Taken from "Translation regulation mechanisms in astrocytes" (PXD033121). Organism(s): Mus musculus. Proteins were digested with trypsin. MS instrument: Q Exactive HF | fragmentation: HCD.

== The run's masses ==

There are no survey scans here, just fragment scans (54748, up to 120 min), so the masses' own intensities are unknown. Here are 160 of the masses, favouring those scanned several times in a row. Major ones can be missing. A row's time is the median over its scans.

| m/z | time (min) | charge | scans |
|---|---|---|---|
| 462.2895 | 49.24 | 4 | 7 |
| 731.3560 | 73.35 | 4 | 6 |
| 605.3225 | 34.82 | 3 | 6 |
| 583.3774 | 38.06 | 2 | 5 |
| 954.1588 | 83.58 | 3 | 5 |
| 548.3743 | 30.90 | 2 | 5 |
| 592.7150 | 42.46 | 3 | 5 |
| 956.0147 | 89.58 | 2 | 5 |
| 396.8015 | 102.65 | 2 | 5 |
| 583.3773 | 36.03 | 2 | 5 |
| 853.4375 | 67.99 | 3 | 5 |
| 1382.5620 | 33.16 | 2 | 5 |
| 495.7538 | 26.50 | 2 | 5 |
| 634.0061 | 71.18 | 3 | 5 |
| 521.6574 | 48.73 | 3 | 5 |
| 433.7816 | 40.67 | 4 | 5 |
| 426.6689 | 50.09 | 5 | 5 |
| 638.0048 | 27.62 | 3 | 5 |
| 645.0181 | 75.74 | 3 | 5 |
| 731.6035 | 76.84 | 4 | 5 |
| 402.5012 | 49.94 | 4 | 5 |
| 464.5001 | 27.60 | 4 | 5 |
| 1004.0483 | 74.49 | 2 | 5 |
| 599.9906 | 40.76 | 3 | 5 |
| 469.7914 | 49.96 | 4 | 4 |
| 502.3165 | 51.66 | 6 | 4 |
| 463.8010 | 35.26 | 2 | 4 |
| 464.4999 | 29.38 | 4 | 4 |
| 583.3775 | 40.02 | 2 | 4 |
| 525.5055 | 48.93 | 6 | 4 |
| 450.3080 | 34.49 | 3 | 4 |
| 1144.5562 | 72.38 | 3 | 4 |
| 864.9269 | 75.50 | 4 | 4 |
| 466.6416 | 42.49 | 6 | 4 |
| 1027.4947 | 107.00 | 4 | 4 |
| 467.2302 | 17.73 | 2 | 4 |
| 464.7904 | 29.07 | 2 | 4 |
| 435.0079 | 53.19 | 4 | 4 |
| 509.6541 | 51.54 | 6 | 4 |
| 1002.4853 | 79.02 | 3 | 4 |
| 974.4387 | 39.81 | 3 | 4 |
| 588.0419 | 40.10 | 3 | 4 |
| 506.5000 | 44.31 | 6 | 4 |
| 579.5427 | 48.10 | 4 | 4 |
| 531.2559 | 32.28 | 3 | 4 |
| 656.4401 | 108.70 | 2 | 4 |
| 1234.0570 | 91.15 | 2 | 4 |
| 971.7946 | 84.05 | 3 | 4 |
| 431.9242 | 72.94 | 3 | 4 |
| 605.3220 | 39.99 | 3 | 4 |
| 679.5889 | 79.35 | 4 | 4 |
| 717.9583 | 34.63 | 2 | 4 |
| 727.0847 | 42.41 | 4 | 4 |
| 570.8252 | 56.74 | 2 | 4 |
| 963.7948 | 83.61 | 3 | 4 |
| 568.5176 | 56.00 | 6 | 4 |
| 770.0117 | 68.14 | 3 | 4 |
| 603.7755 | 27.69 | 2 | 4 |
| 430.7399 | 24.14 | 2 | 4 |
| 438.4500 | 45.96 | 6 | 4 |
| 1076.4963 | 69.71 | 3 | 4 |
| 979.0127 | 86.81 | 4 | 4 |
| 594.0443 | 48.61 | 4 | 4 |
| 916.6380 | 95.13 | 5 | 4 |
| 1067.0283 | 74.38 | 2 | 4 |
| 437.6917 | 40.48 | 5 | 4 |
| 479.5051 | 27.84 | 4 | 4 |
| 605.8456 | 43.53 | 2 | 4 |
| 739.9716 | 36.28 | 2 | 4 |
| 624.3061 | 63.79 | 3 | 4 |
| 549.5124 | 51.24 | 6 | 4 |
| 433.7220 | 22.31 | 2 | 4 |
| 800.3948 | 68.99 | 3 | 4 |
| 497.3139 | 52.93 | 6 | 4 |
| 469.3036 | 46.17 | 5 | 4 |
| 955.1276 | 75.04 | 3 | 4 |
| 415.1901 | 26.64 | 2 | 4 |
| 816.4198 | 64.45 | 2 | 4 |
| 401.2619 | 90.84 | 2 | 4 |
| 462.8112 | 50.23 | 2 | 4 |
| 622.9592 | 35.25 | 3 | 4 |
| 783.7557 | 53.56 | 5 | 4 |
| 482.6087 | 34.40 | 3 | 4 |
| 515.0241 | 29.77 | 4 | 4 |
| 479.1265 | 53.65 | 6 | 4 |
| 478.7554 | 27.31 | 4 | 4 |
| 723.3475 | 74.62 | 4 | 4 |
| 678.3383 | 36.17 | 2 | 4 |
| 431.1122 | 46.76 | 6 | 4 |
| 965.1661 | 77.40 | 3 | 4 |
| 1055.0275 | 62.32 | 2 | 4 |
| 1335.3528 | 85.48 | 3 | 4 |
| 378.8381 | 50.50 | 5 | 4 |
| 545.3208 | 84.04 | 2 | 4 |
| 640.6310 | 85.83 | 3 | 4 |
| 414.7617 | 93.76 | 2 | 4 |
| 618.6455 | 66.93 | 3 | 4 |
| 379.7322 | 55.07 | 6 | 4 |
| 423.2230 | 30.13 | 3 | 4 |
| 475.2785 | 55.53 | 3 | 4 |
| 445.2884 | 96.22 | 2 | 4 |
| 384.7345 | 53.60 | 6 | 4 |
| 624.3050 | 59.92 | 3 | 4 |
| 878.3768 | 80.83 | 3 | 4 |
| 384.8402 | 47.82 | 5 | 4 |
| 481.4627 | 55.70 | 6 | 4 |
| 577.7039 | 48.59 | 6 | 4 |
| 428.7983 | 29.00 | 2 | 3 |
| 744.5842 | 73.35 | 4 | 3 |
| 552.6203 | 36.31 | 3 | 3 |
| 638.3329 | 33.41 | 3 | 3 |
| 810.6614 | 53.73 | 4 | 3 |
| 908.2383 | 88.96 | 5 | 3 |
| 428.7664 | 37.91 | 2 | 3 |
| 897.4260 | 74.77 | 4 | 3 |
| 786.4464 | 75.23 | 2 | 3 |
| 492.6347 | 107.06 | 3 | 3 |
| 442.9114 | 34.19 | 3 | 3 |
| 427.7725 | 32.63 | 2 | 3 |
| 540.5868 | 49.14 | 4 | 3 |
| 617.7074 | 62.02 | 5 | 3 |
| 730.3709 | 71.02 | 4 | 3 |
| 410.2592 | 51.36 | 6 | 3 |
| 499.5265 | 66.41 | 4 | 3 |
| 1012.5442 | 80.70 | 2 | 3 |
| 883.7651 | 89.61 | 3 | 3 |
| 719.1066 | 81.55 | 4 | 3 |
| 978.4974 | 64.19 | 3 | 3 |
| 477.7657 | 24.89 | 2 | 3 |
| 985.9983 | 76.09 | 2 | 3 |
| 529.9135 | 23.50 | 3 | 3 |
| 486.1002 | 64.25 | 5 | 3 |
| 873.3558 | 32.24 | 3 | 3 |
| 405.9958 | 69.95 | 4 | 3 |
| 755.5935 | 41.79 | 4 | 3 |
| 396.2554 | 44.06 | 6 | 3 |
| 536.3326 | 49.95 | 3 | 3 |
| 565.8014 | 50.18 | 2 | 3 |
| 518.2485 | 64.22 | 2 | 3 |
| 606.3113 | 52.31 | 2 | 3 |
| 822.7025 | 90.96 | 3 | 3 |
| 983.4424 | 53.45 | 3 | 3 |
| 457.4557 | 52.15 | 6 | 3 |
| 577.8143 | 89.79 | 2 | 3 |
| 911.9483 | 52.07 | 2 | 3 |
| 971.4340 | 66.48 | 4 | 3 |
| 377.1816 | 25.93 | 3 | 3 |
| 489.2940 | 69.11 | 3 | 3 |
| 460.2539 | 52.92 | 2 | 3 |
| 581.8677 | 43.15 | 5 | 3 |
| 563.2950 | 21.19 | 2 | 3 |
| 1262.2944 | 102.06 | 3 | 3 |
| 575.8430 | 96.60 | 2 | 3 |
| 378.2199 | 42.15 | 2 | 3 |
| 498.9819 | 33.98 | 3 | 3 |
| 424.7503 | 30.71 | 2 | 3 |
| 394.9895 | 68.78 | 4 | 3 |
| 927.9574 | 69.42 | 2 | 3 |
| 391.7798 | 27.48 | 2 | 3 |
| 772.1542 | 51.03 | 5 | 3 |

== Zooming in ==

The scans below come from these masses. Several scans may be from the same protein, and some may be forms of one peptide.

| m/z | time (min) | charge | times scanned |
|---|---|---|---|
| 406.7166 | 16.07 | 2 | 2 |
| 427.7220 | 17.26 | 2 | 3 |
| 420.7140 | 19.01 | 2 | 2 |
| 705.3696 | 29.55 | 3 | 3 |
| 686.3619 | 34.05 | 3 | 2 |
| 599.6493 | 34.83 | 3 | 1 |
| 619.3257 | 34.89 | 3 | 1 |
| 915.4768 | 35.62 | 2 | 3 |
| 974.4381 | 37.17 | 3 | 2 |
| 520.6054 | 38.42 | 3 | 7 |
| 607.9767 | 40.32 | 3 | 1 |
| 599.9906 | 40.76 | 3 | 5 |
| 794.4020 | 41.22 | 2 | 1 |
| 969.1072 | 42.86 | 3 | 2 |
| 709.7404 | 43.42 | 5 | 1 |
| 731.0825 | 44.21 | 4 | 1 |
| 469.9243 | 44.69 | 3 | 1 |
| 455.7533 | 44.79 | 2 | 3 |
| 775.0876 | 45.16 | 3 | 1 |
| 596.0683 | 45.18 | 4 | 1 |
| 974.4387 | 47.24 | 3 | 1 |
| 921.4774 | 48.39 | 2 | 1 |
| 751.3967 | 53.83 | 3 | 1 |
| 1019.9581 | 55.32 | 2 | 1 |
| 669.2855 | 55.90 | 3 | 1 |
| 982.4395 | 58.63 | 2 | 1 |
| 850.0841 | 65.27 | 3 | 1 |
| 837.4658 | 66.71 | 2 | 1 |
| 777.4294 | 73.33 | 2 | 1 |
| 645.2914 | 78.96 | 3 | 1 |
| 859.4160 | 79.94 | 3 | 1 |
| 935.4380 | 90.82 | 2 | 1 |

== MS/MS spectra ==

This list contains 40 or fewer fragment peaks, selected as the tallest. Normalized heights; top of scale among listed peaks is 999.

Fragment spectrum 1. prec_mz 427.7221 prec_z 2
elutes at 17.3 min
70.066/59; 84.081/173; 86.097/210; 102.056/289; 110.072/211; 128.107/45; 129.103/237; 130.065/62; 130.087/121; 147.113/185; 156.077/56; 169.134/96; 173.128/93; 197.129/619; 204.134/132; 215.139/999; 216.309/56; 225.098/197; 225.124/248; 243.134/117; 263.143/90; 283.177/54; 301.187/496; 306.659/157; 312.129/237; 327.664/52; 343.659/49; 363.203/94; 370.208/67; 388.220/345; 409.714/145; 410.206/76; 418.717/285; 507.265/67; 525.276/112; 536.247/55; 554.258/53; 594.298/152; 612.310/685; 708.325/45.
Peak identities: y_1+ = 147.113, y_2+ = 204.134, y_3+ = 301.187, y_4+ = 388.220, y_5+ = 525.276, y_5++ = 263.143, y_6+ = 612.310, y_6++ = 306.659, y_7++ = 363.203, b_2+ = 243.134, b_5+ = 554.258, b_7+ = 708.325, y_1-H2O+ = 129.103, y_1-NH3+ = 130.087, y_3-H2O+ = 283.177, y_4-H2O+ = 370.208, y_5-H2O+ = 507.265, y_6-H2O+ = 594.298, b_2-H2O+ = 225.124, b_5-H2O+ = 536.247, a_1+ = 102.056, a_2+ = 215.139, parent-H2O++ = 418.717, internal SH = 225.098, internal SHS = 312.129, immonium P = 70.066, immonium K-NH3 = 84.081, immonium L/I = 86.097, immonium H = 110.072
Top candidate: [+42.0106]-SLSHSPGK (confidence 0.90)
Protein: Ig gamma-1 chain C region secreted form (Ighg1, P01868)

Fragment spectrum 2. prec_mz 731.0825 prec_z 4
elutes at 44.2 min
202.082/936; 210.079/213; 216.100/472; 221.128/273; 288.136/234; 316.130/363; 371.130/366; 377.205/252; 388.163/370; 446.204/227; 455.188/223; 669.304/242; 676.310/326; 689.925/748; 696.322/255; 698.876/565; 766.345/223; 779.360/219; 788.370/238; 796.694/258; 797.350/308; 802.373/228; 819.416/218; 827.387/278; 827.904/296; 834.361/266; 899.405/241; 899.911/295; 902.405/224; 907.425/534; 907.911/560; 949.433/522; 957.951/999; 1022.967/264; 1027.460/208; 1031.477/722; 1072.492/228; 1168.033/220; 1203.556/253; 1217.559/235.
Peak identities: y_3+ = 377.205, y_10+ = 1217.559, y_15++ = 907.425, y_16++ = 957.951, y_17++ = 1031.477, y_21+++ = 802.373, b_2+ = 202.082, b_3+ = 388.163, y_11-NH3++ = 669.304, y_16-NH3++ = 949.433, y_17-NH3++ = 1022.967, b_3-NH3+ = 371.130, internal NT = 216.100, internal WE-CO = 288.136, internal WE = 316.130
Top candidate: SNWEAGNTFTC[+57.0215]SVLHEGLHNHH[+15.9949]TEK (confidence 0.10); SNWEAGNTFTC[+57.0215]SVLHEGLHNH[+15.9949]HTEK (confidence 0.10); SNWEAGNTFTC[+57.0215]SVLHEGLH[+15.9949]NHHTEK (confidence 0.10)
Positional isomers that this scan does not fully resolve.
Protein: Ig gamma-1 chain C region secreted form (Ighg1, P01868), if the peptide is right

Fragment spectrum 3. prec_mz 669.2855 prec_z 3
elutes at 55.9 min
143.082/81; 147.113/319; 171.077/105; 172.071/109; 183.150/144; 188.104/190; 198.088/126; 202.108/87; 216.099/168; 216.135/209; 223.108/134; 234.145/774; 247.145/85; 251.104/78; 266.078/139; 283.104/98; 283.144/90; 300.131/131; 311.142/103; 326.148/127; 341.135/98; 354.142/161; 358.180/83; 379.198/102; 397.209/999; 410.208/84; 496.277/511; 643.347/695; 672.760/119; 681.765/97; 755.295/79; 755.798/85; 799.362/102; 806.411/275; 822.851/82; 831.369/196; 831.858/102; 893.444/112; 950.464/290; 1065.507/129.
Peak identities: y_1+ = 147.113, y_2+ = 234.145, y_3+ = 397.209, y_4+ = 496.277, y_5+ = 643.347, y_6+ = 806.411, y_7+ = 893.444, y_8+ = 950.464, y_14++ = 831.858, b_2+ = 216.099, y_2-H2O+ = 216.135, y_3-H2O+ = 379.198, y_14-H2O++ = 822.851, b_2-H2O+ = 198.088, b_3-H2O+ = 326.148, a_2+ = 188.104, internal SY-CO = 223.108, internal FV = 247.145, internal SY = 251.104, internal YF-CO = 283.144, internal YF = 311.142, internal PIM[+15.9949] = 358.180, internal YFV = 410.208
Top candidate: NTQPIM[+15.9949]DTDGSYFVYSK with an aluminium ion in place of three protons (+23.958 Da) (unlocalised) (confidence 0.85)
Protein: Ig gamma-1 chain C region secreted form (Ighg1, P01868) (or a close relative)

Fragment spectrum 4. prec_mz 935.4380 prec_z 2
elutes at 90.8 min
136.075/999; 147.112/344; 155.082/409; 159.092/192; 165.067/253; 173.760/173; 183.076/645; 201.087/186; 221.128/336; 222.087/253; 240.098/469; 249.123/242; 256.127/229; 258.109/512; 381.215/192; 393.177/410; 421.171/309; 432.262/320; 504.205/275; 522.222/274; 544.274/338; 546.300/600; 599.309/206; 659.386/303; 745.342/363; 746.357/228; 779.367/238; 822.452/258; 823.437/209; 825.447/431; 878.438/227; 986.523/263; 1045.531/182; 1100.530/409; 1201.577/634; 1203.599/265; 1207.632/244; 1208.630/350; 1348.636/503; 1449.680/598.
Peak identities: y_1+ = 147.112, y_3+ = 432.262, y_4+ = 546.300, y_5+ = 659.386, y_6+ = 822.452, y_8+ = 1100.530, y_9+ = 1201.577, y_10+ = 1348.636, y_11+ = 1449.680, b_2+ = 201.087, b_3+ = 258.109, b_4+ = 421.171, b_5+ = 522.222, b_2-H2O+ = 183.076, b_3-H2O+ = 240.098, b_5-H2O+ = 504.205, a_4+ = 393.177, internal TF-CO = 221.128, internal TF = 249.123, immonium Y = 136.075, immonium W = 159.092
Top candidate: [+42.0106]-ASGYTFTDYYINWVK (confidence 0.85)
Protein: Ig-like domain-containing protein (Q9D8L4)

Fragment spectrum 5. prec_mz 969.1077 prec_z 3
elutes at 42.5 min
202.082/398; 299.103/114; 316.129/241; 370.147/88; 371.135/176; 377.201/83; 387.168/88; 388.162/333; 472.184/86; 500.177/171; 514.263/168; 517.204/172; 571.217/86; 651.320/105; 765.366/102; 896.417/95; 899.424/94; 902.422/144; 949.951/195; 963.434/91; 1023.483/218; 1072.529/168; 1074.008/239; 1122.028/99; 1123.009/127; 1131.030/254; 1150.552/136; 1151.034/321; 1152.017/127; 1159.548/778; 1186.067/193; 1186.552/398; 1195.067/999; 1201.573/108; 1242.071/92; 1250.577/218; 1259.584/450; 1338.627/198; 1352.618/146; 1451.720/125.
Peak identities: y_3+ = 377.201, y_4+ = 514.263, y_5+ = 651.320, y_6+ = 765.366, y_7+ = 902.422, y_9+ = 1072.529, y_10+ = 1201.573, y_11+ = 1338.627, y_12+ = 1451.720, y_15++ = 899.424, y_16++ = 949.951, y_17++ = 1023.483, y_18++ = 1074.008, y_19++ = 1131.030, y_20++ = 1159.548, y_21++ = 1195.067, y_22++ = 1259.584, y_23++ = 1352.618, b_2+ = 202.082, b_3+ = 388.162, b_4+ = 517.204, y_19-H2O++ = 1122.028, y_20-NH3++ = 1151.034, y_21-NH3++ = 1186.552, y_22-H2O++ = 1250.577, b_3-H2O+ = 370.147, b_3-NH3+ = 371.135, b_4-NH3+ = 500.177, b_5-NH3+ = 571.217, parent-NH3+++ = 963.434, internal WE = 316.129, internal WEA = 387.168
Top candidate: SNWEAGNTFTC[+57.0215]SVLHEGLHNHHTEK (confidence 0.99)
Protein: Ig gamma-1 chain C region secreted form (Ighg1, P01868)

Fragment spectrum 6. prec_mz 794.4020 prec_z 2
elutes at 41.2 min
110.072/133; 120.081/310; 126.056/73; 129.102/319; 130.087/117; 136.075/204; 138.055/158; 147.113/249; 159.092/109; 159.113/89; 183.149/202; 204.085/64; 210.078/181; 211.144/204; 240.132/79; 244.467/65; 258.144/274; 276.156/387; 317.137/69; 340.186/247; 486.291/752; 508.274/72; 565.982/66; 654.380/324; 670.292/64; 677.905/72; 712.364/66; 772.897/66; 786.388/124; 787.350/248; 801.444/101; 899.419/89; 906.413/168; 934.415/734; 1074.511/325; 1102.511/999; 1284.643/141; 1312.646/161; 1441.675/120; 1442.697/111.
Peak identities: y_1+ = 147.113, y_2+ = 276.156, y_4+ = 486.291, y_6+ = 654.380, y_7+ = 801.444, b_2+ = 317.137, b_7+ = 787.350, b_8+ = 934.415, b_10+ = 1102.511, b_12+ = 1312.646, b_13+ = 1441.675, y_1-H2O+ = 129.102, y_1-NH3+ = 130.087, y_2-H2O+ = 258.144, a_10+ = 1074.511, a_12+ = 1284.643, internal PI-CO = 183.149, internal PI = 211.144, internal PIE = 340.186, internal PAPIE = 508.274, immonium F = 120.081
Top candidate: C[+57.0215]RVNS[+27.9949]AAFPAPIEK (confidence 0.35)
Protein: Ig gamma-1 chain C region secreted form (Ighg1, P01868), if the peptide is right

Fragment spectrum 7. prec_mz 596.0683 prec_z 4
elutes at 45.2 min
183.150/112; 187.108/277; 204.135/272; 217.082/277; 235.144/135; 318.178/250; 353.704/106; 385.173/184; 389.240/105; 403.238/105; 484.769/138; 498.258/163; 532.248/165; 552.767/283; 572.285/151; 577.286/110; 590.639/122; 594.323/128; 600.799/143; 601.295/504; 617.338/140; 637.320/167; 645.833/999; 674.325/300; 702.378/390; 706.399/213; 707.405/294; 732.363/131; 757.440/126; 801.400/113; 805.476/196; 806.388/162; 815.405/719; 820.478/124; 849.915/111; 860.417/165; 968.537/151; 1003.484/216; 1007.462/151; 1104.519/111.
Peak identities: y_8+ = 1007.462, y_9+ = 1104.519, y_9++ = 552.767, y_10++ = 601.295, b_7+ = 706.399, b_7++ = 353.704, b_8+ = 805.476, b_8++ = 403.238, b_9+ = 968.537, b_9++ = 484.769
Top candidate: GPVRAPQVYVLPPPAEEM[+15.9949]TK[+58.0055]K (confidence 0.30)
Protein: Ig-like domain-containing protein (Q9D8L4), if the peptide is right

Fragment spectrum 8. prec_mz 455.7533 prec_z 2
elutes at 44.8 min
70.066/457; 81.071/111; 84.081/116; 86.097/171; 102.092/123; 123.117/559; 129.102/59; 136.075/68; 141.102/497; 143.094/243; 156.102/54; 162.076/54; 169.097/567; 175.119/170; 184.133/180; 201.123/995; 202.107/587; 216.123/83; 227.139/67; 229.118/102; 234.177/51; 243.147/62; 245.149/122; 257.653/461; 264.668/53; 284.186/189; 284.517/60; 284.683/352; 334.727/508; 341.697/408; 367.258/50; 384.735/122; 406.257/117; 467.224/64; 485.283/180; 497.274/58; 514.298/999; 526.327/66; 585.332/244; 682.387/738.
Peak identities: y_1+ = 175.119, y_4+ = 514.298, y_4++ = 257.653, y_5+ = 585.332, y_6+ = 682.387, y_6++ = 341.697, b_2+ = 229.118, y_4-NH3+ = 497.274, a_2+ = 201.123, internal PA-CO = 141.102, internal PA = 169.097, immonium P = 70.066, immonium L/I = 86.097
Top candidate: DLPAPIER (confidence 0.98)
Protein: Immunoglobulin heavy constant gamma 2A (Ighg2a, P01865) (or a close relative)

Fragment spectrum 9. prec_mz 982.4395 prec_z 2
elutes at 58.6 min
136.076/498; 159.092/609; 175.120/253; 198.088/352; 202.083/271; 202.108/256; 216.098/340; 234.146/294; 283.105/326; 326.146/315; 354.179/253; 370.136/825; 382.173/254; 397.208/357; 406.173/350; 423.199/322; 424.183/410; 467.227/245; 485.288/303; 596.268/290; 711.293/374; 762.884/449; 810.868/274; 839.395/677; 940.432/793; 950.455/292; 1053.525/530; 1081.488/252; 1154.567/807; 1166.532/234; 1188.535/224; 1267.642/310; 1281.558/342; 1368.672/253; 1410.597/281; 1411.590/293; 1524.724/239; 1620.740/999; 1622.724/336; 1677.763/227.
Peak identities: y_2+ = 234.146, y_3+ = 397.208, y_8+ = 950.455, y_10+ = 1166.532, y_12+ = 1410.597, y_14+ = 1620.740, y_14++ = 810.868, b_2+ = 216.098, y_8-NH3++ = 467.227, b_2-H2O+ = 198.088, b_3-H2O+ = 326.146, b_4-H2O+ = 423.199, b_4-NH3+ = 424.183, immonium Y = 136.076, y_12+ 13C = 1411.590
Top candidate: NTQPIM[+15.9949]D[-18.0106]TDGSYFVYSK (confidence 0.30)
Protein: Ig gamma-1 chain C region secreted form (Ighg1, P01868) (or a close relative), if the peptide is right

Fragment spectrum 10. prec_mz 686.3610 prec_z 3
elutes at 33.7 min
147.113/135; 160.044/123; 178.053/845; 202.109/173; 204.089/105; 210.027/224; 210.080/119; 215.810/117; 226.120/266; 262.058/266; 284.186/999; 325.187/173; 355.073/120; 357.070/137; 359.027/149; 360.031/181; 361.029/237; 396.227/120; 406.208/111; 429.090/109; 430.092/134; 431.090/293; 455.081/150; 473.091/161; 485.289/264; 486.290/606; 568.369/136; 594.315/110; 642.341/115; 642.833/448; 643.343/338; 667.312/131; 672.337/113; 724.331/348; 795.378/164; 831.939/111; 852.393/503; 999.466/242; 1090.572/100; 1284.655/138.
Peak identities: y_1+ = 147.113, y_9+ = 1090.572, y_10++ = 594.315, y_11+ = 1284.655, y_11++ = 642.833, b_4+ = 396.227
Top candidate: APQVYTIPPPKEQM[+15.9949]AKDK (confidence 0.40)
Protein: Ig gamma-1 chain C region secreted form (Ighg1, P01868), if the peptide is right

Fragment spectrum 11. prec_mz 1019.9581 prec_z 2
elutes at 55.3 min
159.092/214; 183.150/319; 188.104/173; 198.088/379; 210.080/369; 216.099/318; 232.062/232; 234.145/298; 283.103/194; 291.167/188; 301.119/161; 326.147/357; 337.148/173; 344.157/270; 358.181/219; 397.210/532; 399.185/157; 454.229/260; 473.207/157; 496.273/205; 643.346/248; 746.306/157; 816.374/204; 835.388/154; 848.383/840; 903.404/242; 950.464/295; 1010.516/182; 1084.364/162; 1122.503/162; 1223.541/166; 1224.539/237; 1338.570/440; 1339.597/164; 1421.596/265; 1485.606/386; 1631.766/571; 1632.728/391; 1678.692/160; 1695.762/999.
Against scan 3, this peptide measures about 33.07 Da heavier. The peaks in common include that scan's b_2+, y_2+, y_3+, y_4+, y_5+ and y_8+. Moved by the same mass, divided by the ion's charge: that scan's y_14++ to 848.383.
Peak identities: y_2+ = 234.145, y_3+ = 397.210, y_4+ = 496.273, y_5+ = 643.346, y_8+ = 950.464, y_9+ = 1122.503, y_10+ = 1223.541, y_11+ = 1338.570, y_12+ = 1485.606, y_14+ = 1695.762, y_14++ = 848.383, b_2+ = 216.099, b_3+ = 344.157, y_14-CH4SO+ = 1631.766, y_15-H2O++ = 903.404, b_2-H2O+ = 198.088, b_3-H2O+ = 326.147, a_2+ = 188.104, internal PIM[+15.9949] = 358.181, internal PIM[+15.9949]D = 473.207, internal PIM[+15.9949]DTD[+57.0215] = 746.306, y_10+ 13C = 1224.539
Top candidate: NTQPIM[+15.9949]DTD[+57.0215]GSYFVYSK (confidence 0.75)
Protein: Ig gamma-1 chain C region secreted form (Ighg1, P01868) (or a close relative), if the peptide is right

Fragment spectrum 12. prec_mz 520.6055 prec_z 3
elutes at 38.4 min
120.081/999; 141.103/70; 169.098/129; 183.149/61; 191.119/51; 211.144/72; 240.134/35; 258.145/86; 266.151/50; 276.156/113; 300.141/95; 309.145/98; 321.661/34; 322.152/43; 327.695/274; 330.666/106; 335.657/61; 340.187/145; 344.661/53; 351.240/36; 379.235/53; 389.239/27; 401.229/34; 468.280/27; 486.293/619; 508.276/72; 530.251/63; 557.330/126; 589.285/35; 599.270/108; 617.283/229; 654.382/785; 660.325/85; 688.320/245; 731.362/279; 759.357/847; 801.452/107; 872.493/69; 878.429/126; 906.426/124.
Peak identities: y_2+ = 276.156, y_3+ = 389.239, y_4+ = 486.293, y_5+ = 557.330, y_6+ = 654.382, y_6++ = 327.695, y_7+ = 801.452, y_7++ = 401.229, y_8+ = 872.493, b_4+ = 530.251, b_5+ = 617.283, b_5++ = 309.145, b_6+ = 688.320, b_6++ = 344.661, b_7+ = 759.357, b_8+ = 906.426, y_2-H2O+ = 258.145, y_4-H2O+ = 468.280, b_5-H2O+ = 599.270, b_5-H2O++ = 300.141, b_6-H2O++ = 335.657, a_5+ = 589.285, a_6+ = 660.325, a_7+ = 731.362, a_8+ = 878.429, internal PA-CO = 141.103, internal PA = 169.098, internal PI-CO = 183.149, internal PI = 211.144, internal PAP = 266.151, internal PIE = 340.187, internal PAPI = 379.235, internal PAPIE = 508.276, immonium F = 120.081
Top candidate: C[+57.0215]RVNSAAFPAPIEK (confidence 0.99)
Protein: Ig gamma-1 chain C region secreted form (Ighg1, P01868)

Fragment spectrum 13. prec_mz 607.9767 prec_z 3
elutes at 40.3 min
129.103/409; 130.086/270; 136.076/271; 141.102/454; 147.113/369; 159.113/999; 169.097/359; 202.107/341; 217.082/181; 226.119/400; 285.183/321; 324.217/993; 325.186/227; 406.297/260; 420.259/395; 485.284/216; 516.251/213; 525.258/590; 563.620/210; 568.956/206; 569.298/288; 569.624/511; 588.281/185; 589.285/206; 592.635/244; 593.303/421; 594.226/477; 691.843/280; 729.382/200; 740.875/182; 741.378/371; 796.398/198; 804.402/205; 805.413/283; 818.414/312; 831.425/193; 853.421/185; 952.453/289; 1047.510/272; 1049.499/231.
Peak identities: y_1+ = 147.113, y_8+ = 952.453, y_9+ = 1049.499, y_9++ = 525.258, b_2+ = 169.097, y_1-H2O+ = 129.103, y_1-NH3+ = 130.086, y_9-H2O++ = 516.251, y_14-H2O++ = 818.414, a_2+ = 141.102, internal PQV = 325.186, internal PPPK = 420.259, immonium Y = 136.076
Top candidate: APQVYTIPPPKEQMAK, carrying an aluminium ion in place of three protons (+23.958 Da) at an undetermined site (confidence 0.40)
Protein: Ig gamma-1 chain C region secreted form (Ighg1, P01868), if the peptide is right

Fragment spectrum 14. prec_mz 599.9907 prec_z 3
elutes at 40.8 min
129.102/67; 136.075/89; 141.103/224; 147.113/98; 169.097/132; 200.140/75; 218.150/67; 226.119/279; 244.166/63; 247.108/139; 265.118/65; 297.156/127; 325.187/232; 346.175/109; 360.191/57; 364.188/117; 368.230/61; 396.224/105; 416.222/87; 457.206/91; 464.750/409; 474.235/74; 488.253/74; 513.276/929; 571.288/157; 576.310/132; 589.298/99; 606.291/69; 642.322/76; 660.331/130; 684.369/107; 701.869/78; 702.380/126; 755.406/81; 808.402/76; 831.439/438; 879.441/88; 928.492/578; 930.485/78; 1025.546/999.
Peak identities: y_1+ = 147.113, y_2+ = 218.150, y_5+ = 606.291, y_7+ = 831.439, y_7++ = 416.222, y_8+ = 928.492, y_8++ = 464.750, y_9+ = 1025.546, y_9++ = 513.276, y_12++ = 701.869, y_15+++ = 576.310, b_2+ = 169.097, b_3+ = 297.156, b_4+ = 396.224, b_6+ = 660.331, y_1-H2O+ = 129.102, y_2-H2O+ = 200.140, b_6-H2O+ = 642.322, b_7-H2O+ = 755.406, a_2+ = 141.103, a_4+ = 368.230, internal PQ = 226.119, internal YT-H2O = 247.108, internal YT = 265.118, internal PQV = 325.187, internal VYT-H2O = 346.175, internal VYT = 364.188, internal PQVY = 488.253, internal PQVYT = 589.298, internal PQVYTI = 702.380, immonium Y = 136.075
Top candidate: APQVYTIPPPKEQMAK (confidence 0.99)
Protein: Ig gamma-1 chain C region secreted form (Ighg1, P01868)

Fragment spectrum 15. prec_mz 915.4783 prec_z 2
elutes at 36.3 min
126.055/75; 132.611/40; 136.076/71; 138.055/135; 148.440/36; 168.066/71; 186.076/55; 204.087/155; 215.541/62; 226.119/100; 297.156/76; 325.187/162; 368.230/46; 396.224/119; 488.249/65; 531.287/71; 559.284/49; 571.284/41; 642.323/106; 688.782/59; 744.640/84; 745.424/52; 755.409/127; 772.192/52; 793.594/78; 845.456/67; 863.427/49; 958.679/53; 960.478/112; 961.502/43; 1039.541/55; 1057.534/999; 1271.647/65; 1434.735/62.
Peak identities: y_7+ = 863.427, y_8+ = 960.478, y_9+ = 1057.534, y_11+ = 1271.647, y_12+ = 1434.735, b_3+ = 297.156, b_4+ = 396.224, b_5+ = 559.284, b_6-H2O+ = 642.323, b_7-H2O+ = 755.409, a_4+ = 368.230, internal PQ = 226.119, internal PQV = 325.187, internal PQVY = 488.249, immonium Y = 136.076
Top candidate: APQVYTIPPP[+15.9949]KEQM[+15.9949]AK (confidence 0.35)
Protein: Ig gamma-1 chain C region secreted form (Ighg1, P01868), if the peptide is right

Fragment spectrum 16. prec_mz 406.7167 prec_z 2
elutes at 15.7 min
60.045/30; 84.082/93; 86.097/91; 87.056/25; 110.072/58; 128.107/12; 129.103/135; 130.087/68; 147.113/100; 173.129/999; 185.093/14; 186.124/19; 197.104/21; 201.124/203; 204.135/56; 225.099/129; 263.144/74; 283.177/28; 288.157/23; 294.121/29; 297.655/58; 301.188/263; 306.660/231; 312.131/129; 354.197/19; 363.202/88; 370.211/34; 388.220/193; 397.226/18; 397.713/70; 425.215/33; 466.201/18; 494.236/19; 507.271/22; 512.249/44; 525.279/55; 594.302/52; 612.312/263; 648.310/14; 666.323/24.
Compared with scan 1, this peptide measures about 42.01 Da lighter. Recurring here: scan 1's y_2+, y_3+, y_4+, y_5+, y_5++, y_6+, y_6++ and y_7++. Moved by the same mass: that scan's b_2+ to 201.124, b_5+ to 512.249, b_7+ to 666.323.
Peak identities: y_1+ = 147.113, y_2+ = 204.135, y_3+ = 301.188, y_4+ = 388.220, y_5+ = 525.279, y_5++ = 263.144, y_6+ = 612.312, y_6++ = 306.660, y_7++ = 363.202, b_2+ = 201.124, b_3+ = 288.157, b_4+ = 425.215, b_5+ = 512.249, b_7+ = 666.323, y_1-H2O+ = 129.103, y_1-NH3+ = 130.087, y_2-H2O+ = 186.124, y_3-H2O+ = 283.177, y_4-H2O+ = 370.211, y_5-H2O+ = 507.271, y_6-H2O+ = 594.302, y_6-H2O++ = 297.655, y_7-H2O++ = 354.197, b_5-H2O+ = 494.236, b_7-H2O+ = 648.310, a_1+ = 60.045, a_2+ = 173.129, parent-H2O++ = 397.713, internal SP = 185.093, internal SH-CO = 197.104, internal SH = 225.099, internal SHS-H2O = 294.121, internal SHS = 312.131, immonium K-NH3 = 84.082, immonium L/I = 86.097, immonium H = 110.072
Top candidate: SLSHSPGK (confidence 0.99)
Protein: Ig gamma-1 chain C region secreted form (Ighg1, P01868)

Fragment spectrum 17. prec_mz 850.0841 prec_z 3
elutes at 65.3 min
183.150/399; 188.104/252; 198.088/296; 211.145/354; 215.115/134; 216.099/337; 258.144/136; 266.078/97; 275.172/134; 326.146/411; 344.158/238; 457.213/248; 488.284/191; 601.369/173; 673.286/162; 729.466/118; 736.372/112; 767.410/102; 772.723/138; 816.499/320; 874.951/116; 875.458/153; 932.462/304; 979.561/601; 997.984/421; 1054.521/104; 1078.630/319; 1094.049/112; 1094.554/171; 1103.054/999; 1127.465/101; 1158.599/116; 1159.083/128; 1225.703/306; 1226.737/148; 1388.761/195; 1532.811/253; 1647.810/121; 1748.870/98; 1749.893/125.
Peak identities: y_2+ = 275.172, y_4+ = 488.284, y_5+ = 601.369, y_6+ = 729.466, y_7+ = 816.499, y_8+ = 979.561, y_9+ = 1078.630, y_10+ = 1225.703, y_11+ = 1388.761, y_13+ = 1532.811, y_15++ = 874.951, y_16++ = 932.462, y_17++ = 997.984, y_18++ = 1054.521, y_19++ = 1103.054, b_2+ = 216.099, b_3+ = 344.158, y_2-NH3+ = 258.144, y_19-H2O++ = 1094.049, b_2-H2O+ = 198.088, b_3-H2O+ = 326.146, a_2+ = 188.104, internal PI-CO = 183.150, internal PI = 211.145, internal PIMD = 457.213, internal PIMDTD = 673.286, y_15++ 13C = 875.458, y_19-H2O++ 13C = 1094.554
Top candidate: NTQPIMDTDGSYFVYSKLNVQK (confidence 0.99)
Protein: Ig gamma-1 chain C region secreted form (Ighg1, P01868) (or a close relative)

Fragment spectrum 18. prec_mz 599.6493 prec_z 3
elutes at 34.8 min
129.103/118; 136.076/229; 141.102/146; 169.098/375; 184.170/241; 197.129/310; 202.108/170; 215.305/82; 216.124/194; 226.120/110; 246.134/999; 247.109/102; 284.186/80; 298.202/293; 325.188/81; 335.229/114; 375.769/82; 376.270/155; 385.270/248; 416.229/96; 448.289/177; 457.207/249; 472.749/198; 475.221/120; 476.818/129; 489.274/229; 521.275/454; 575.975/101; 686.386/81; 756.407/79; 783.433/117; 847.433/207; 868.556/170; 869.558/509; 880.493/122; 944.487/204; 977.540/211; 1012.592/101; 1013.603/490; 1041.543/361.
Peak identities: y_7+ = 847.433, y_8+ = 944.487, y_8++ = 472.749, y_9+ = 1041.543, y_9++ = 521.275, b_2+ = 169.098, y_1-H2O+ = 129.103, y_6-CH4SO+ = 686.386, y_7-CH4SO+ = 783.433, y_8-CH4SO+ = 880.493, y_9-CH4SO+ = 977.540, y_9-CH4SO++ = 489.274, a_2+ = 141.102, internal Q[-17.0265]VYT = 475.221, immonium Y = 136.076
Top candidate: APQ[-17.0265]VYTIPPPKEQM[+15.9949]AK (confidence 0.35)
Protein: Ig gamma-1 chain C region secreted form (Ighg1, P01868), if the peptide is right

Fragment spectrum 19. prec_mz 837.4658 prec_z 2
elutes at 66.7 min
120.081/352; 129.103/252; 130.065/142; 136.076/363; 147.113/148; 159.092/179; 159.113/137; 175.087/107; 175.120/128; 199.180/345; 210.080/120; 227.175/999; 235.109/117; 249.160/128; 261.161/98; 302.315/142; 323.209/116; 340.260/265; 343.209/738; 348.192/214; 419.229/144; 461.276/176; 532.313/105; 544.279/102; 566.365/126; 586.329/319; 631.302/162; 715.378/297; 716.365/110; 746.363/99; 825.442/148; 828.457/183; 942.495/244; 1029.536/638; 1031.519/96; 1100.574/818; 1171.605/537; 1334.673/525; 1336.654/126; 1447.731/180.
Peak identities: y_1+ = 175.120, y_3+ = 343.209, y_6+ = 586.329, y_7+ = 715.378, y_8+ = 828.457, y_9+ = 942.495, y_10+ = 1029.536, y_11+ = 1100.574, y_12+ = 1171.605, y_13+ = 1334.673, y_14+ = 1447.731, b_2+ = 227.175, b_3+ = 340.260, a_2+ = 199.180, internal YA = 235.109, internal IYA = 348.192, internal IYAA = 419.229, internal LIYA = 461.276, immonium Y = 136.076
Top candidate: LLIYAASNLESGVPAR (confidence 0.75)

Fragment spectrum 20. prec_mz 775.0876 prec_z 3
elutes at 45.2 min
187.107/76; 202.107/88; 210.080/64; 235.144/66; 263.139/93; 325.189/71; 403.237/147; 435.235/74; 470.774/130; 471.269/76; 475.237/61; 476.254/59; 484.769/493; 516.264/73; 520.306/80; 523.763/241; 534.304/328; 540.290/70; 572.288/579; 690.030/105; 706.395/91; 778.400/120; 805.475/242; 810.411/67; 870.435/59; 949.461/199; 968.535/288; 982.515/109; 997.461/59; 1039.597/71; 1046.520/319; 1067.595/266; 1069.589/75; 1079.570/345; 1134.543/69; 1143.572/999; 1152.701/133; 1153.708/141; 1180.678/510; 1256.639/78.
Peak identities: y_8+ = 949.461, y_8++ = 475.237, y_9+ = 1046.520, y_9++ = 523.763, y_10+ = 1143.572, y_10++ = 572.288, b_7+ = 706.395, b_8+ = 805.475, b_8++ = 403.237, b_9+ = 968.535, b_9++ = 484.769, b_10+ = 1067.595, b_10++ = 534.304, b_11+ = 1180.678, y_9-CH4SO+ = 982.515, y_10-CH4SO+ = 1079.570, y_10-CH4SO++ = 540.290, b_9-NH3++ = 476.254, internal VY-CO = 235.144, internal VY = 263.139, internal PQV = 325.189
Top candidate: GPVRAPQVYVLPPPAEEM[+15.9949]TKK (confidence 0.90)
Protein: Ig-like domain-containing protein (Q9D8L4)

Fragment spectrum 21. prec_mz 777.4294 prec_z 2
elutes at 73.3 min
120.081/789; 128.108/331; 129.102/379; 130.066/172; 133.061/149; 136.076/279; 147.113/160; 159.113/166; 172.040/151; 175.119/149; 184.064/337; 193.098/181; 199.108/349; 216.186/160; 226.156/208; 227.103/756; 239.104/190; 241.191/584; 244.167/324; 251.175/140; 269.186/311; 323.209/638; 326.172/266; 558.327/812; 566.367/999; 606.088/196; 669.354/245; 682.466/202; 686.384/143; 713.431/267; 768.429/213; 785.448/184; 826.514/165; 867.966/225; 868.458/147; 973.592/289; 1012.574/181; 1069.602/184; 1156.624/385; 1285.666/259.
Peak identities: y_1+ = 147.113, y_6+ = 558.327, y_7+ = 686.384, y_8+ = 785.448, y_11+ = 1012.574, y_12+ = 1069.602, y_13+ = 1156.624, y_14+ = 1285.666, b_2+ = 269.186, y_1-H2O+ = 129.102, y_7-NH3+ = 669.354, b_2-H2O+ = 251.175, a_1+ = 128.108, a_2+ = 241.191, parent-H2O++ = 768.429
Top candidate: [+42.0106]-LLESGGGLVQPGGSLK (confidence 0.80)
Protein: Igh protein (Igh, Q4V9Z4), if the peptide is right

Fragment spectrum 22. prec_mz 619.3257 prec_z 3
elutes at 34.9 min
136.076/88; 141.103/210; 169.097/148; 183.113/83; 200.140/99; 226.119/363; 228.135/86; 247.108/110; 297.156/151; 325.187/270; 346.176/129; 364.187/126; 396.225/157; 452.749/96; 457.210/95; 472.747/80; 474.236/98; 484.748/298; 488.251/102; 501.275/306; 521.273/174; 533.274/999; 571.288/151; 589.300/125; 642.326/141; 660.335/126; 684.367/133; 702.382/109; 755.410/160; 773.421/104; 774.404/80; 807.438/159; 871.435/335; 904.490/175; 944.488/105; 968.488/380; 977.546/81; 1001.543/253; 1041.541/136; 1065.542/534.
Peak identities: no ion series assigned
Top candidate: unassigned

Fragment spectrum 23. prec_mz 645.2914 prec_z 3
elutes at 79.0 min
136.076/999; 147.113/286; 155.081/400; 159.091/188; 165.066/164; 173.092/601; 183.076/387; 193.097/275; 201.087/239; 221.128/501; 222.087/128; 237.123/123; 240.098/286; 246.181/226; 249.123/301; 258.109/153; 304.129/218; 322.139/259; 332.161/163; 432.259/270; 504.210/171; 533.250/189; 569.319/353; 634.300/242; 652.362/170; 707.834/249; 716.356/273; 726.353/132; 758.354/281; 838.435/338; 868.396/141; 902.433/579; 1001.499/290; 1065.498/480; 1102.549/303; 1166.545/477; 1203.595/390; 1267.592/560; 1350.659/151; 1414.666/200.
Peak identities: y_1+ = 147.113, y_2+ = 246.181, y_3+ = 432.259, y_4+ = 569.319, b_2+ = 201.087, b_3+ = 258.109, b_2-H2O+ = 183.076, b_3-H2O+ = 240.098, b_5-H2O+ = 504.210, a_2+ = 173.092, internal GYT-H2O = 304.129, internal GYT = 322.139, immonium Y = 136.076, immonium W = 159.091
Top candidate: [+42.0106]-ASGYTFTDYWMHWVK (confidence 0.40)
Protein: Anti-CD30 moab Ki-4 scFv (A2IXM7), if the peptide is right

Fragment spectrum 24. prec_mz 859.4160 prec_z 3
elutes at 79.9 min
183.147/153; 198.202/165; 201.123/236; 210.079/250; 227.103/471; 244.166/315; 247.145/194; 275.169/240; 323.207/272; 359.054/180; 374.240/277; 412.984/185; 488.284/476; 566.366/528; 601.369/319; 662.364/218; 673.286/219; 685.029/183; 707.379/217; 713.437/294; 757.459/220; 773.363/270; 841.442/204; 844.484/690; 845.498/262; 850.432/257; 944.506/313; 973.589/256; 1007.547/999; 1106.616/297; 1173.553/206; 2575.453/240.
Peak identities: y_2+ = 275.169, y_3+ = 374.240, y_4+ = 488.284, y_5+ = 601.369, y_6+ = 757.459, y_7+ = 844.484, y_8+ = 1007.547, y_9+ = 1106.616, internal PIMDTD = 673.286
Top candidate: NTQPIMDTDGSYFVYSK[+27.9949]LNVQK (confidence 0.40)
Protein: Ig gamma-1 chain C region secreted form (Ighg1, P01868) (or a close relative), if the peptide is right

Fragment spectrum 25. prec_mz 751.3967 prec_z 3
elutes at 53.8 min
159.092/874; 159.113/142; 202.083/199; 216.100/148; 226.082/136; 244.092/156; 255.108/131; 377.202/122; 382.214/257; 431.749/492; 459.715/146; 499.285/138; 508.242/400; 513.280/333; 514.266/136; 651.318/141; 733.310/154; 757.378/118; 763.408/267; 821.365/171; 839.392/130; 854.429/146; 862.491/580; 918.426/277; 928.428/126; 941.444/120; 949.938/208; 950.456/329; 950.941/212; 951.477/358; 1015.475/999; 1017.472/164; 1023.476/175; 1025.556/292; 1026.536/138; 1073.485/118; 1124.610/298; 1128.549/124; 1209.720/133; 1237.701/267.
Peak identities: no ion series assigned
Top candidate: unidentified

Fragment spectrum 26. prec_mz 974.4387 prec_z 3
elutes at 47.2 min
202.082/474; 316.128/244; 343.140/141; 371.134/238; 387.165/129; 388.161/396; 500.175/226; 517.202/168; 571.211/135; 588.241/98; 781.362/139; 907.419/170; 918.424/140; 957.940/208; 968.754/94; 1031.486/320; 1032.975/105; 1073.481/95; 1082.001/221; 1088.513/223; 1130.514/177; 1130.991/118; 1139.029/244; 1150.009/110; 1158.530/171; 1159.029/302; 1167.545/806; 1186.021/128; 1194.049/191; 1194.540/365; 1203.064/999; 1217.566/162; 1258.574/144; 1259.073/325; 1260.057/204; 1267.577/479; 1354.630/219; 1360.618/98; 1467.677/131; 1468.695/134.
Peak identities: y_6+ = 781.362, y_7+ = 918.424, y_8+ = 1031.486, y_9+ = 1088.513, y_10+ = 1217.566, y_11+ = 1354.630, y_15++ = 907.419, y_16++ = 957.940, y_18++ = 1082.001, y_19++ = 1139.029, y_20++ = 1167.545, y_21++ = 1203.064, y_22++ = 1267.577, y_23++ = 1360.618, b_2+ = 202.082, b_3+ = 388.161, b_4+ = 517.202, b_5+ = 588.241, y_18-NH3++ = 1073.481, y_19-NH3++ = 1130.514, y_20-H2O++ = 1158.530, y_20-NH3++ = 1159.029, y_21-H2O++ = 1194.049, y_21-NH3++ = 1194.540, y_22-H2O++ = 1258.574, y_22-NH3++ = 1259.073, b_3-NH3+ = 371.134, b_4-NH3+ = 500.175, b_5-NH3+ = 571.211, parent-NH3+++ = 968.754, internal WE = 316.128, internal WEA = 387.165
Top candidate: SNWEAGNTFTC[+57.0215]SVLHEGLHNHH[+15.9949]TEK (confidence 0.35); SNWEAGNTFTC[+57.0215]SVLHEGLHNH[+15.9949]HTEK (confidence 0.35)
Positional isomers that this scan does not fully resolve.
Protein: Ig gamma-1 chain C region secreted form (Ighg1, P01868), if the peptide is right

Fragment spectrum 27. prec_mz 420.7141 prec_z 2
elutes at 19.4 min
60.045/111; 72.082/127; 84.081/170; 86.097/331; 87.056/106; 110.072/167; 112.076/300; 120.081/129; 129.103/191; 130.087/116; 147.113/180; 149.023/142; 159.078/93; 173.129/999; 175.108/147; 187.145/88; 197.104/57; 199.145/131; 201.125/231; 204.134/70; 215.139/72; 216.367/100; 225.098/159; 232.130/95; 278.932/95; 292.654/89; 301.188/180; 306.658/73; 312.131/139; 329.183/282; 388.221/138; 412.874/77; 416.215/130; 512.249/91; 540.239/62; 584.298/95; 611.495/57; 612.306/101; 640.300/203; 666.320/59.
Peak identities: y_1+ = 147.113, y_2+ = 204.134, y_3+ = 301.188, y_4+ = 388.221, y_6+ = 612.306, y_6++ = 306.658, b_5+ = 540.239, y_1-H2O+ = 129.103, y_1-NH3+ = 130.087, a_2+ = 201.125, a_5+ = 512.249, internal SHS = 312.131, immonium S = 60.045, immonium K-NH3 = 84.081, immonium L/I = 86.097, immonium H = 110.072
Top candidate: [+27.9949]-SLSHSPGK (confidence 0.45); SLS[+27.9949]HSPGK (confidence 0.15); SLSHS[+27.9949]PGK (confidence 0.15); S[+27.9949]LSHSPGK (confidence 0.10)
Positional isomers that this scan does not fully resolve.
Protein: Ig gamma-1 chain C region secreted form (Ighg1, P01868)

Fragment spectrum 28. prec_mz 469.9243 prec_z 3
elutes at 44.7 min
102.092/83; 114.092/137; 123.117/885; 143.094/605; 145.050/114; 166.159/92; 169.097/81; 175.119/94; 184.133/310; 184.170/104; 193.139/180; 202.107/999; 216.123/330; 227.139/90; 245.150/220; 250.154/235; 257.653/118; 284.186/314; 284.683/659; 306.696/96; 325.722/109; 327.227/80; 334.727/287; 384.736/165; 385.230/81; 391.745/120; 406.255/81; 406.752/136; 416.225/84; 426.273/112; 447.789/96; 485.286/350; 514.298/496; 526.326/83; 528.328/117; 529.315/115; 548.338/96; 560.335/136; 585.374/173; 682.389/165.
Peak identities: y_1+ = 175.119, y_4+ = 514.298, y_4++ = 257.653, y_6+ = 682.389, a_1+ = 114.092
Top candidate: [+42.0106]-VNNKDLPAPIER (confidence 0.30)
Protein: Immunoglobulin heavy constant gamma 2A (Ighg2a, P01865) (or a close relative), if the peptide is right

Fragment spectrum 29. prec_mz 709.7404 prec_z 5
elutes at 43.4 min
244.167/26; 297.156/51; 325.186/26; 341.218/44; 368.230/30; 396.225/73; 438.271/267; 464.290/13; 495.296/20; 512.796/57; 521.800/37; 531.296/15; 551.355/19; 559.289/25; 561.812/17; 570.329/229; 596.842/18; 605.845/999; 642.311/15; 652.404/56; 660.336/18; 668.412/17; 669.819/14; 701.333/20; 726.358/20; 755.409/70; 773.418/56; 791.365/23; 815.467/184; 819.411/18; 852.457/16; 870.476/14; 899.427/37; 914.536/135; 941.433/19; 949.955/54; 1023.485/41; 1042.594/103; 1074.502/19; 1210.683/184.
Peak identities: y_11++ = 669.819, y_12++ = 726.358, y_14++ = 819.411, y_15++ = 899.427, y_16++ = 949.955, y_17++ = 1023.485, y_16-NH3++ = 941.433
Top candidate: [+57.0215]-LNVQKSNWEAGNTFTC[+57.0215]SVLHEGLHNHHTEK (confidence 0.15); LNVQKSNWE[+57.0215]AGNTFTC[+57.0215]SVLHEGLHNHHTEK (confidence 0.15); LNVQK[+57.0215]SNWEAGNTFTC[+57.0215]SVLHEGLHNHHTEK (confidence 0.05)
Positional isomers that this scan does not fully resolve.
Protein: Ig gamma-1 chain C region secreted form (Ighg1, P01868), if the peptide is right

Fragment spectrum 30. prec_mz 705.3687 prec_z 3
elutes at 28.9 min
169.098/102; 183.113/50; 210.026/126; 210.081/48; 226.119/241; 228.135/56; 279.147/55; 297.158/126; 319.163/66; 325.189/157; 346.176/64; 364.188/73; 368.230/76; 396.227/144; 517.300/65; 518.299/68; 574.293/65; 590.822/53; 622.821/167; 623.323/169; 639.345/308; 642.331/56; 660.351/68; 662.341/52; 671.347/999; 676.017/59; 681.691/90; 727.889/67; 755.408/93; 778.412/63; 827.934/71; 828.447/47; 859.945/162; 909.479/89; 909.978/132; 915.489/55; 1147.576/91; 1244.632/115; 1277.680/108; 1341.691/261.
Compared with scan 14, this peptide measures about 316.13 Da heavier. The peaks in common include that scan's b_2+, b_3+ and b_4+. Shifted by that mass, divided by the ion's charge: that scan's y_7+ to 1147.576 (y_9+ here), y_7++ to 574.293 (y_9++ here), y_8+ to 1244.632 (y_10+ here), y_8++ to 622.821 (y_10++ here), y_9+ to 1341.691 (y_11+ here).
Peak identities: y_2+ = 319.163, y_4+ = 518.299, y_9+ = 1147.576, y_9++ = 574.293, y_10+ = 1244.632, y_10++ = 622.821, y_11+ = 1341.691, y_11++ = 671.347, y_12++ = 727.889, y_13++ = 778.412, y_14++ = 859.945, y_15++ = 909.479, y_17+++ = 681.691, b_2+ = 169.098, b_3+ = 297.158, b_4+ = 396.227, y_10-CH4SO++ = 590.822, y_11-CH4SO++ = 639.345, y_11-H2O++ = 662.341, b_3-H2O+ = 279.147, b_6-H2O+ = 642.331, b_7-H2O+ = 755.408, a_4+ = 368.230, internal PQ = 226.119, internal QV = 228.135, internal PQV = 325.189, internal VYT-H2O = 346.176, internal VYT = 364.188, y_10++ 13C = 623.323, y_15++ 13C = 909.978
Top candidate: APQVYTIPPPKEQM[+15.9949]AKD[+57.0215]K (confidence 0.65)
Protein: Ig gamma-1 chain C region secreted form (Ighg1, P01868), if the peptide is right

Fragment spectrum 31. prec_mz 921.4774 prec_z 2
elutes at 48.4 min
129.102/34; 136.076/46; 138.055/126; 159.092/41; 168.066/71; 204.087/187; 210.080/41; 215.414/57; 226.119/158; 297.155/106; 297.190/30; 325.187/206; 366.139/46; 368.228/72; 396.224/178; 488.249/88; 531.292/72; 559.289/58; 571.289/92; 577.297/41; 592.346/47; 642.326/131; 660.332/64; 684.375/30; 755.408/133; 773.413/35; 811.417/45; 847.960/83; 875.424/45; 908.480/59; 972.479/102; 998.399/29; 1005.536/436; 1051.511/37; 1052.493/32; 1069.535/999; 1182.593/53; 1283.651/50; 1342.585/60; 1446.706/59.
Peak identities: y_7+ = 875.424, y_8+ = 972.479, y_9+ = 1069.535, y_11+ = 1283.651, y_11++ = 642.326, y_12+ = 1446.706, b_3+ = 297.155, b_4+ = 396.224, b_5+ = 559.289, b_6+ = 660.332, b_7+ = 773.413, y_1-H2O+ = 129.102, y_8-CH4SO+ = 908.480, y_9-CH4SO+ = 1005.536, y_9-H2O+ = 1051.511, y_9-NH3+ = 1052.493, b_7-H2O+ = 755.408, a_4+ = 368.228, a_5+ = 531.292, internal PQ = 226.119, internal PQV = 325.187, internal PQVY = 488.249, internal PPPK[+27.9949]E = 577.297, immonium Y = 136.076
Top candidate: APQVYTIPPPK[+27.9949]EQM[+15.9949]AK (confidence 0.35)
Protein: Ig gamma-1 chain C region secreted form (Ighg1, P01868), if the peptide is right

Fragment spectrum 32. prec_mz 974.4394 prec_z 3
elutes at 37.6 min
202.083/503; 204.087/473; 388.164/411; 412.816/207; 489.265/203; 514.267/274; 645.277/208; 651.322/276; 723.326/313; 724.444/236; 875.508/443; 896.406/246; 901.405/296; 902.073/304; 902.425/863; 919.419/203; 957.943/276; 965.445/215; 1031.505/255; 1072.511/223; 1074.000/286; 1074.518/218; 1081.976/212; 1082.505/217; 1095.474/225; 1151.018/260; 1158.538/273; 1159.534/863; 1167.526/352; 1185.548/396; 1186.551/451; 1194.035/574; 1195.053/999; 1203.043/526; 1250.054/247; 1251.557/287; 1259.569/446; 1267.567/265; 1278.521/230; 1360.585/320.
Peak identities: y_4+ = 514.267, y_5+ = 651.322, y_7+ = 902.425, y_9+ = 1072.511, y_16++ = 957.943, y_20++ = 1167.526, y_21++ = 1203.043, y_22++ = 1267.567, b_2+ = 202.083, b_3+ = 388.164, y_20-H2O++ = 1158.538, y_21-H2O++ = 1194.035
Top candidate: SNWEAGNTFTC[+57.0215]SVLH[+15.9949]EGLHNHHTEK (confidence 0.25); SNW[+15.9949]EAGNTFTC[+57.0215]SVLHEGLHNHHTEK (confidence 0.05)
Positional isomers that this scan does not fully resolve.
Protein: Ig gamma-1 chain C region secreted form (Ighg1, P01868), if the peptide is right

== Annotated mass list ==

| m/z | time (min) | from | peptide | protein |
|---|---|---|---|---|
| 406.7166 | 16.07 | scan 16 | SLSHSPGK | Ighg1 |
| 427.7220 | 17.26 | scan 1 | [+42.0106]-SLSHSPGK | Ighg1 |
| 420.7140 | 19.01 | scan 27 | [+27.9949]-SLSHSPGK (site uncertain) | Ighg1 |
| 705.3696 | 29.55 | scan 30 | APQVYTIPPPKEQM[+15.9949]AKD[+57.0215]K (uncertain) | Ighg1, if the peptide is right |
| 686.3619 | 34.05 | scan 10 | APQVYTIPPPKEQM[+15.9949]AKDK (only a guess) | Ighg1, if the peptide is right |
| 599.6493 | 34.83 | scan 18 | APQ[-17.0265]VYTIPPPKEQM[+15.9949]AK (only a guess) | Ighg1, if the peptide is right |
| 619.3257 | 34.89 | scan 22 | unknown | - |
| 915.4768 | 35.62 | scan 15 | APQVYTIPPP[+15.9949]KEQM[+15.9949]AK (only a guess) | Ighg1, if the peptide is right |
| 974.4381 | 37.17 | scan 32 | SNWEAGNTFTC[+57.0215]SVLH[+15.9949]EGLHNHHTEK (only a guess) | Ighg1, if the peptide is right |
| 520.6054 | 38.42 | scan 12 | C[+57.0215]RVNSAAFPAPIEK | Ighg1 |
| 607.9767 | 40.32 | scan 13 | APQVYTIPPPKEQMAK, carrying an aluminium ion in place of three protons (+23.958 Da) at an undetermined site (only a guess) | Ighg1, if the peptide is right |
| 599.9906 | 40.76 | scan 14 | APQVYTIPPPKEQMAK | Ighg1 |
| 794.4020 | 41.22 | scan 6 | C[+57.0215]RVNS[+27.9949]AAFPAPIEK (only a guess) | Ighg1, if the peptide is right |
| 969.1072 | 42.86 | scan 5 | SNWEAGNTFTC[+57.0215]SVLHEGLHNHHTEK | Ighg1 |
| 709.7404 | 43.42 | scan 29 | [+57.0215]-LNVQKSNWEAGNTFTC[+57.0215]SVLHEGLHNHHTEK (only a guess) | Ighg1, if the peptide is right |
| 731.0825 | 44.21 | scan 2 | SNWEAGNTFTC[+57.0215]SVLHEGLHNHH[+15.9949]TEK (only a guess) | Ighg1, if the peptide is right |
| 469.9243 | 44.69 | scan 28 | [+42.0106]-VNNKDLPAPIER (only a guess) | Ighg2a (or a close relative), if the peptide is right |
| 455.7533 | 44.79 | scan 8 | DLPAPIER | Ighg2a (or a close relative) |
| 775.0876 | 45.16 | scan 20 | GPVRAPQVYVLPPPAEEM[+15.9949]TKK | Ig-like domain-containing protein (Q9D8L4) |
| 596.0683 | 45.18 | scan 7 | GPVRAPQVYVLPPPAEEM[+15.9949]TK[+58.0055]K (only a guess) | Ig-like domain-containing protein (Q9D8L4), if the peptide is right |
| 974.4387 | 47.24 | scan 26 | SNWEAGNTFTC[+57.0215]SVLHEGLHNHH[+15.9949]TEK (only a guess) | Ighg1, if the peptide is right |
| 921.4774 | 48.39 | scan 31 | APQVYTIPPPK[+27.9949]EQM[+15.9949]AK (only a guess) | Ighg1, if the peptide is right |
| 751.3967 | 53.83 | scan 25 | unknown | - |
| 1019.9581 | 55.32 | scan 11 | NTQPIM[+15.9949]DTD[+57.0215]GSYFVYSK (uncertain) | Ighg1 (or a close relative), if the peptide is right |
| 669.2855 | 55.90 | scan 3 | NTQPIM[+15.9949]DTDGSYFVYSK and an aluminium ion in place of three protons (+23.958 Da), position not fixed by the fragments | Ighg1 (or a close relative) |
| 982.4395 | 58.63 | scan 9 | NTQPIM[+15.9949]D[-18.0106]TDGSYFVYSK (only a guess) | Ighg1 (or a close relative), if the peptide is right |
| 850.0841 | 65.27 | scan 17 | NTQPIMDTDGSYFVYSKLNVQK | Ighg1 (or a close relative) |
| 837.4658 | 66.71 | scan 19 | LLIYAASNLESGVPAR (uncertain) | - |
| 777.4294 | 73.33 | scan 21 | [+42.0106]-LLESGGGLVQPGGSLK (uncertain) | Igh, if the peptide is right |
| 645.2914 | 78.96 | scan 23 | [+42.0106]-ASGYTFTDYWMHWVK (only a guess) | Anti-CD30 moab Ki-4 scFv (A2IXM7), if the peptide is right |
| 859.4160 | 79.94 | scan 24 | NTQPIMDTDGSYFVYSK[+27.9949]LNVQK (only a guess) | Ighg1 (or a close relative), if the peptide is right |
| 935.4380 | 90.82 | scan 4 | [+42.0106]-ASGYTFTDYYINWVK | Ig-like domain-containing protein (Q9D8L4) |

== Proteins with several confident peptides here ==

- Scans 1, 3, 5, 12, 14, 16, 17 and 27: 6 peptides of Ig gamma-1 chain C region secreted form (Ighg1, P01868). These scans cover residues 198-211, 222-237 and 270-324 of its 324 residues. 2 of the peptides could also come from a close relative. Scans 2, 6, 9, 10, 11, 13, 15, 18, 24, 26, 29, 30, 31 and 32 may belong here too.
- Scans 4 and 20: 2 peptides of Ig-like domain-containing protein (Q9D8L4). These scans cover residues 43-57 and 367-387 of its 473 residues. Scan 7 may belong here too.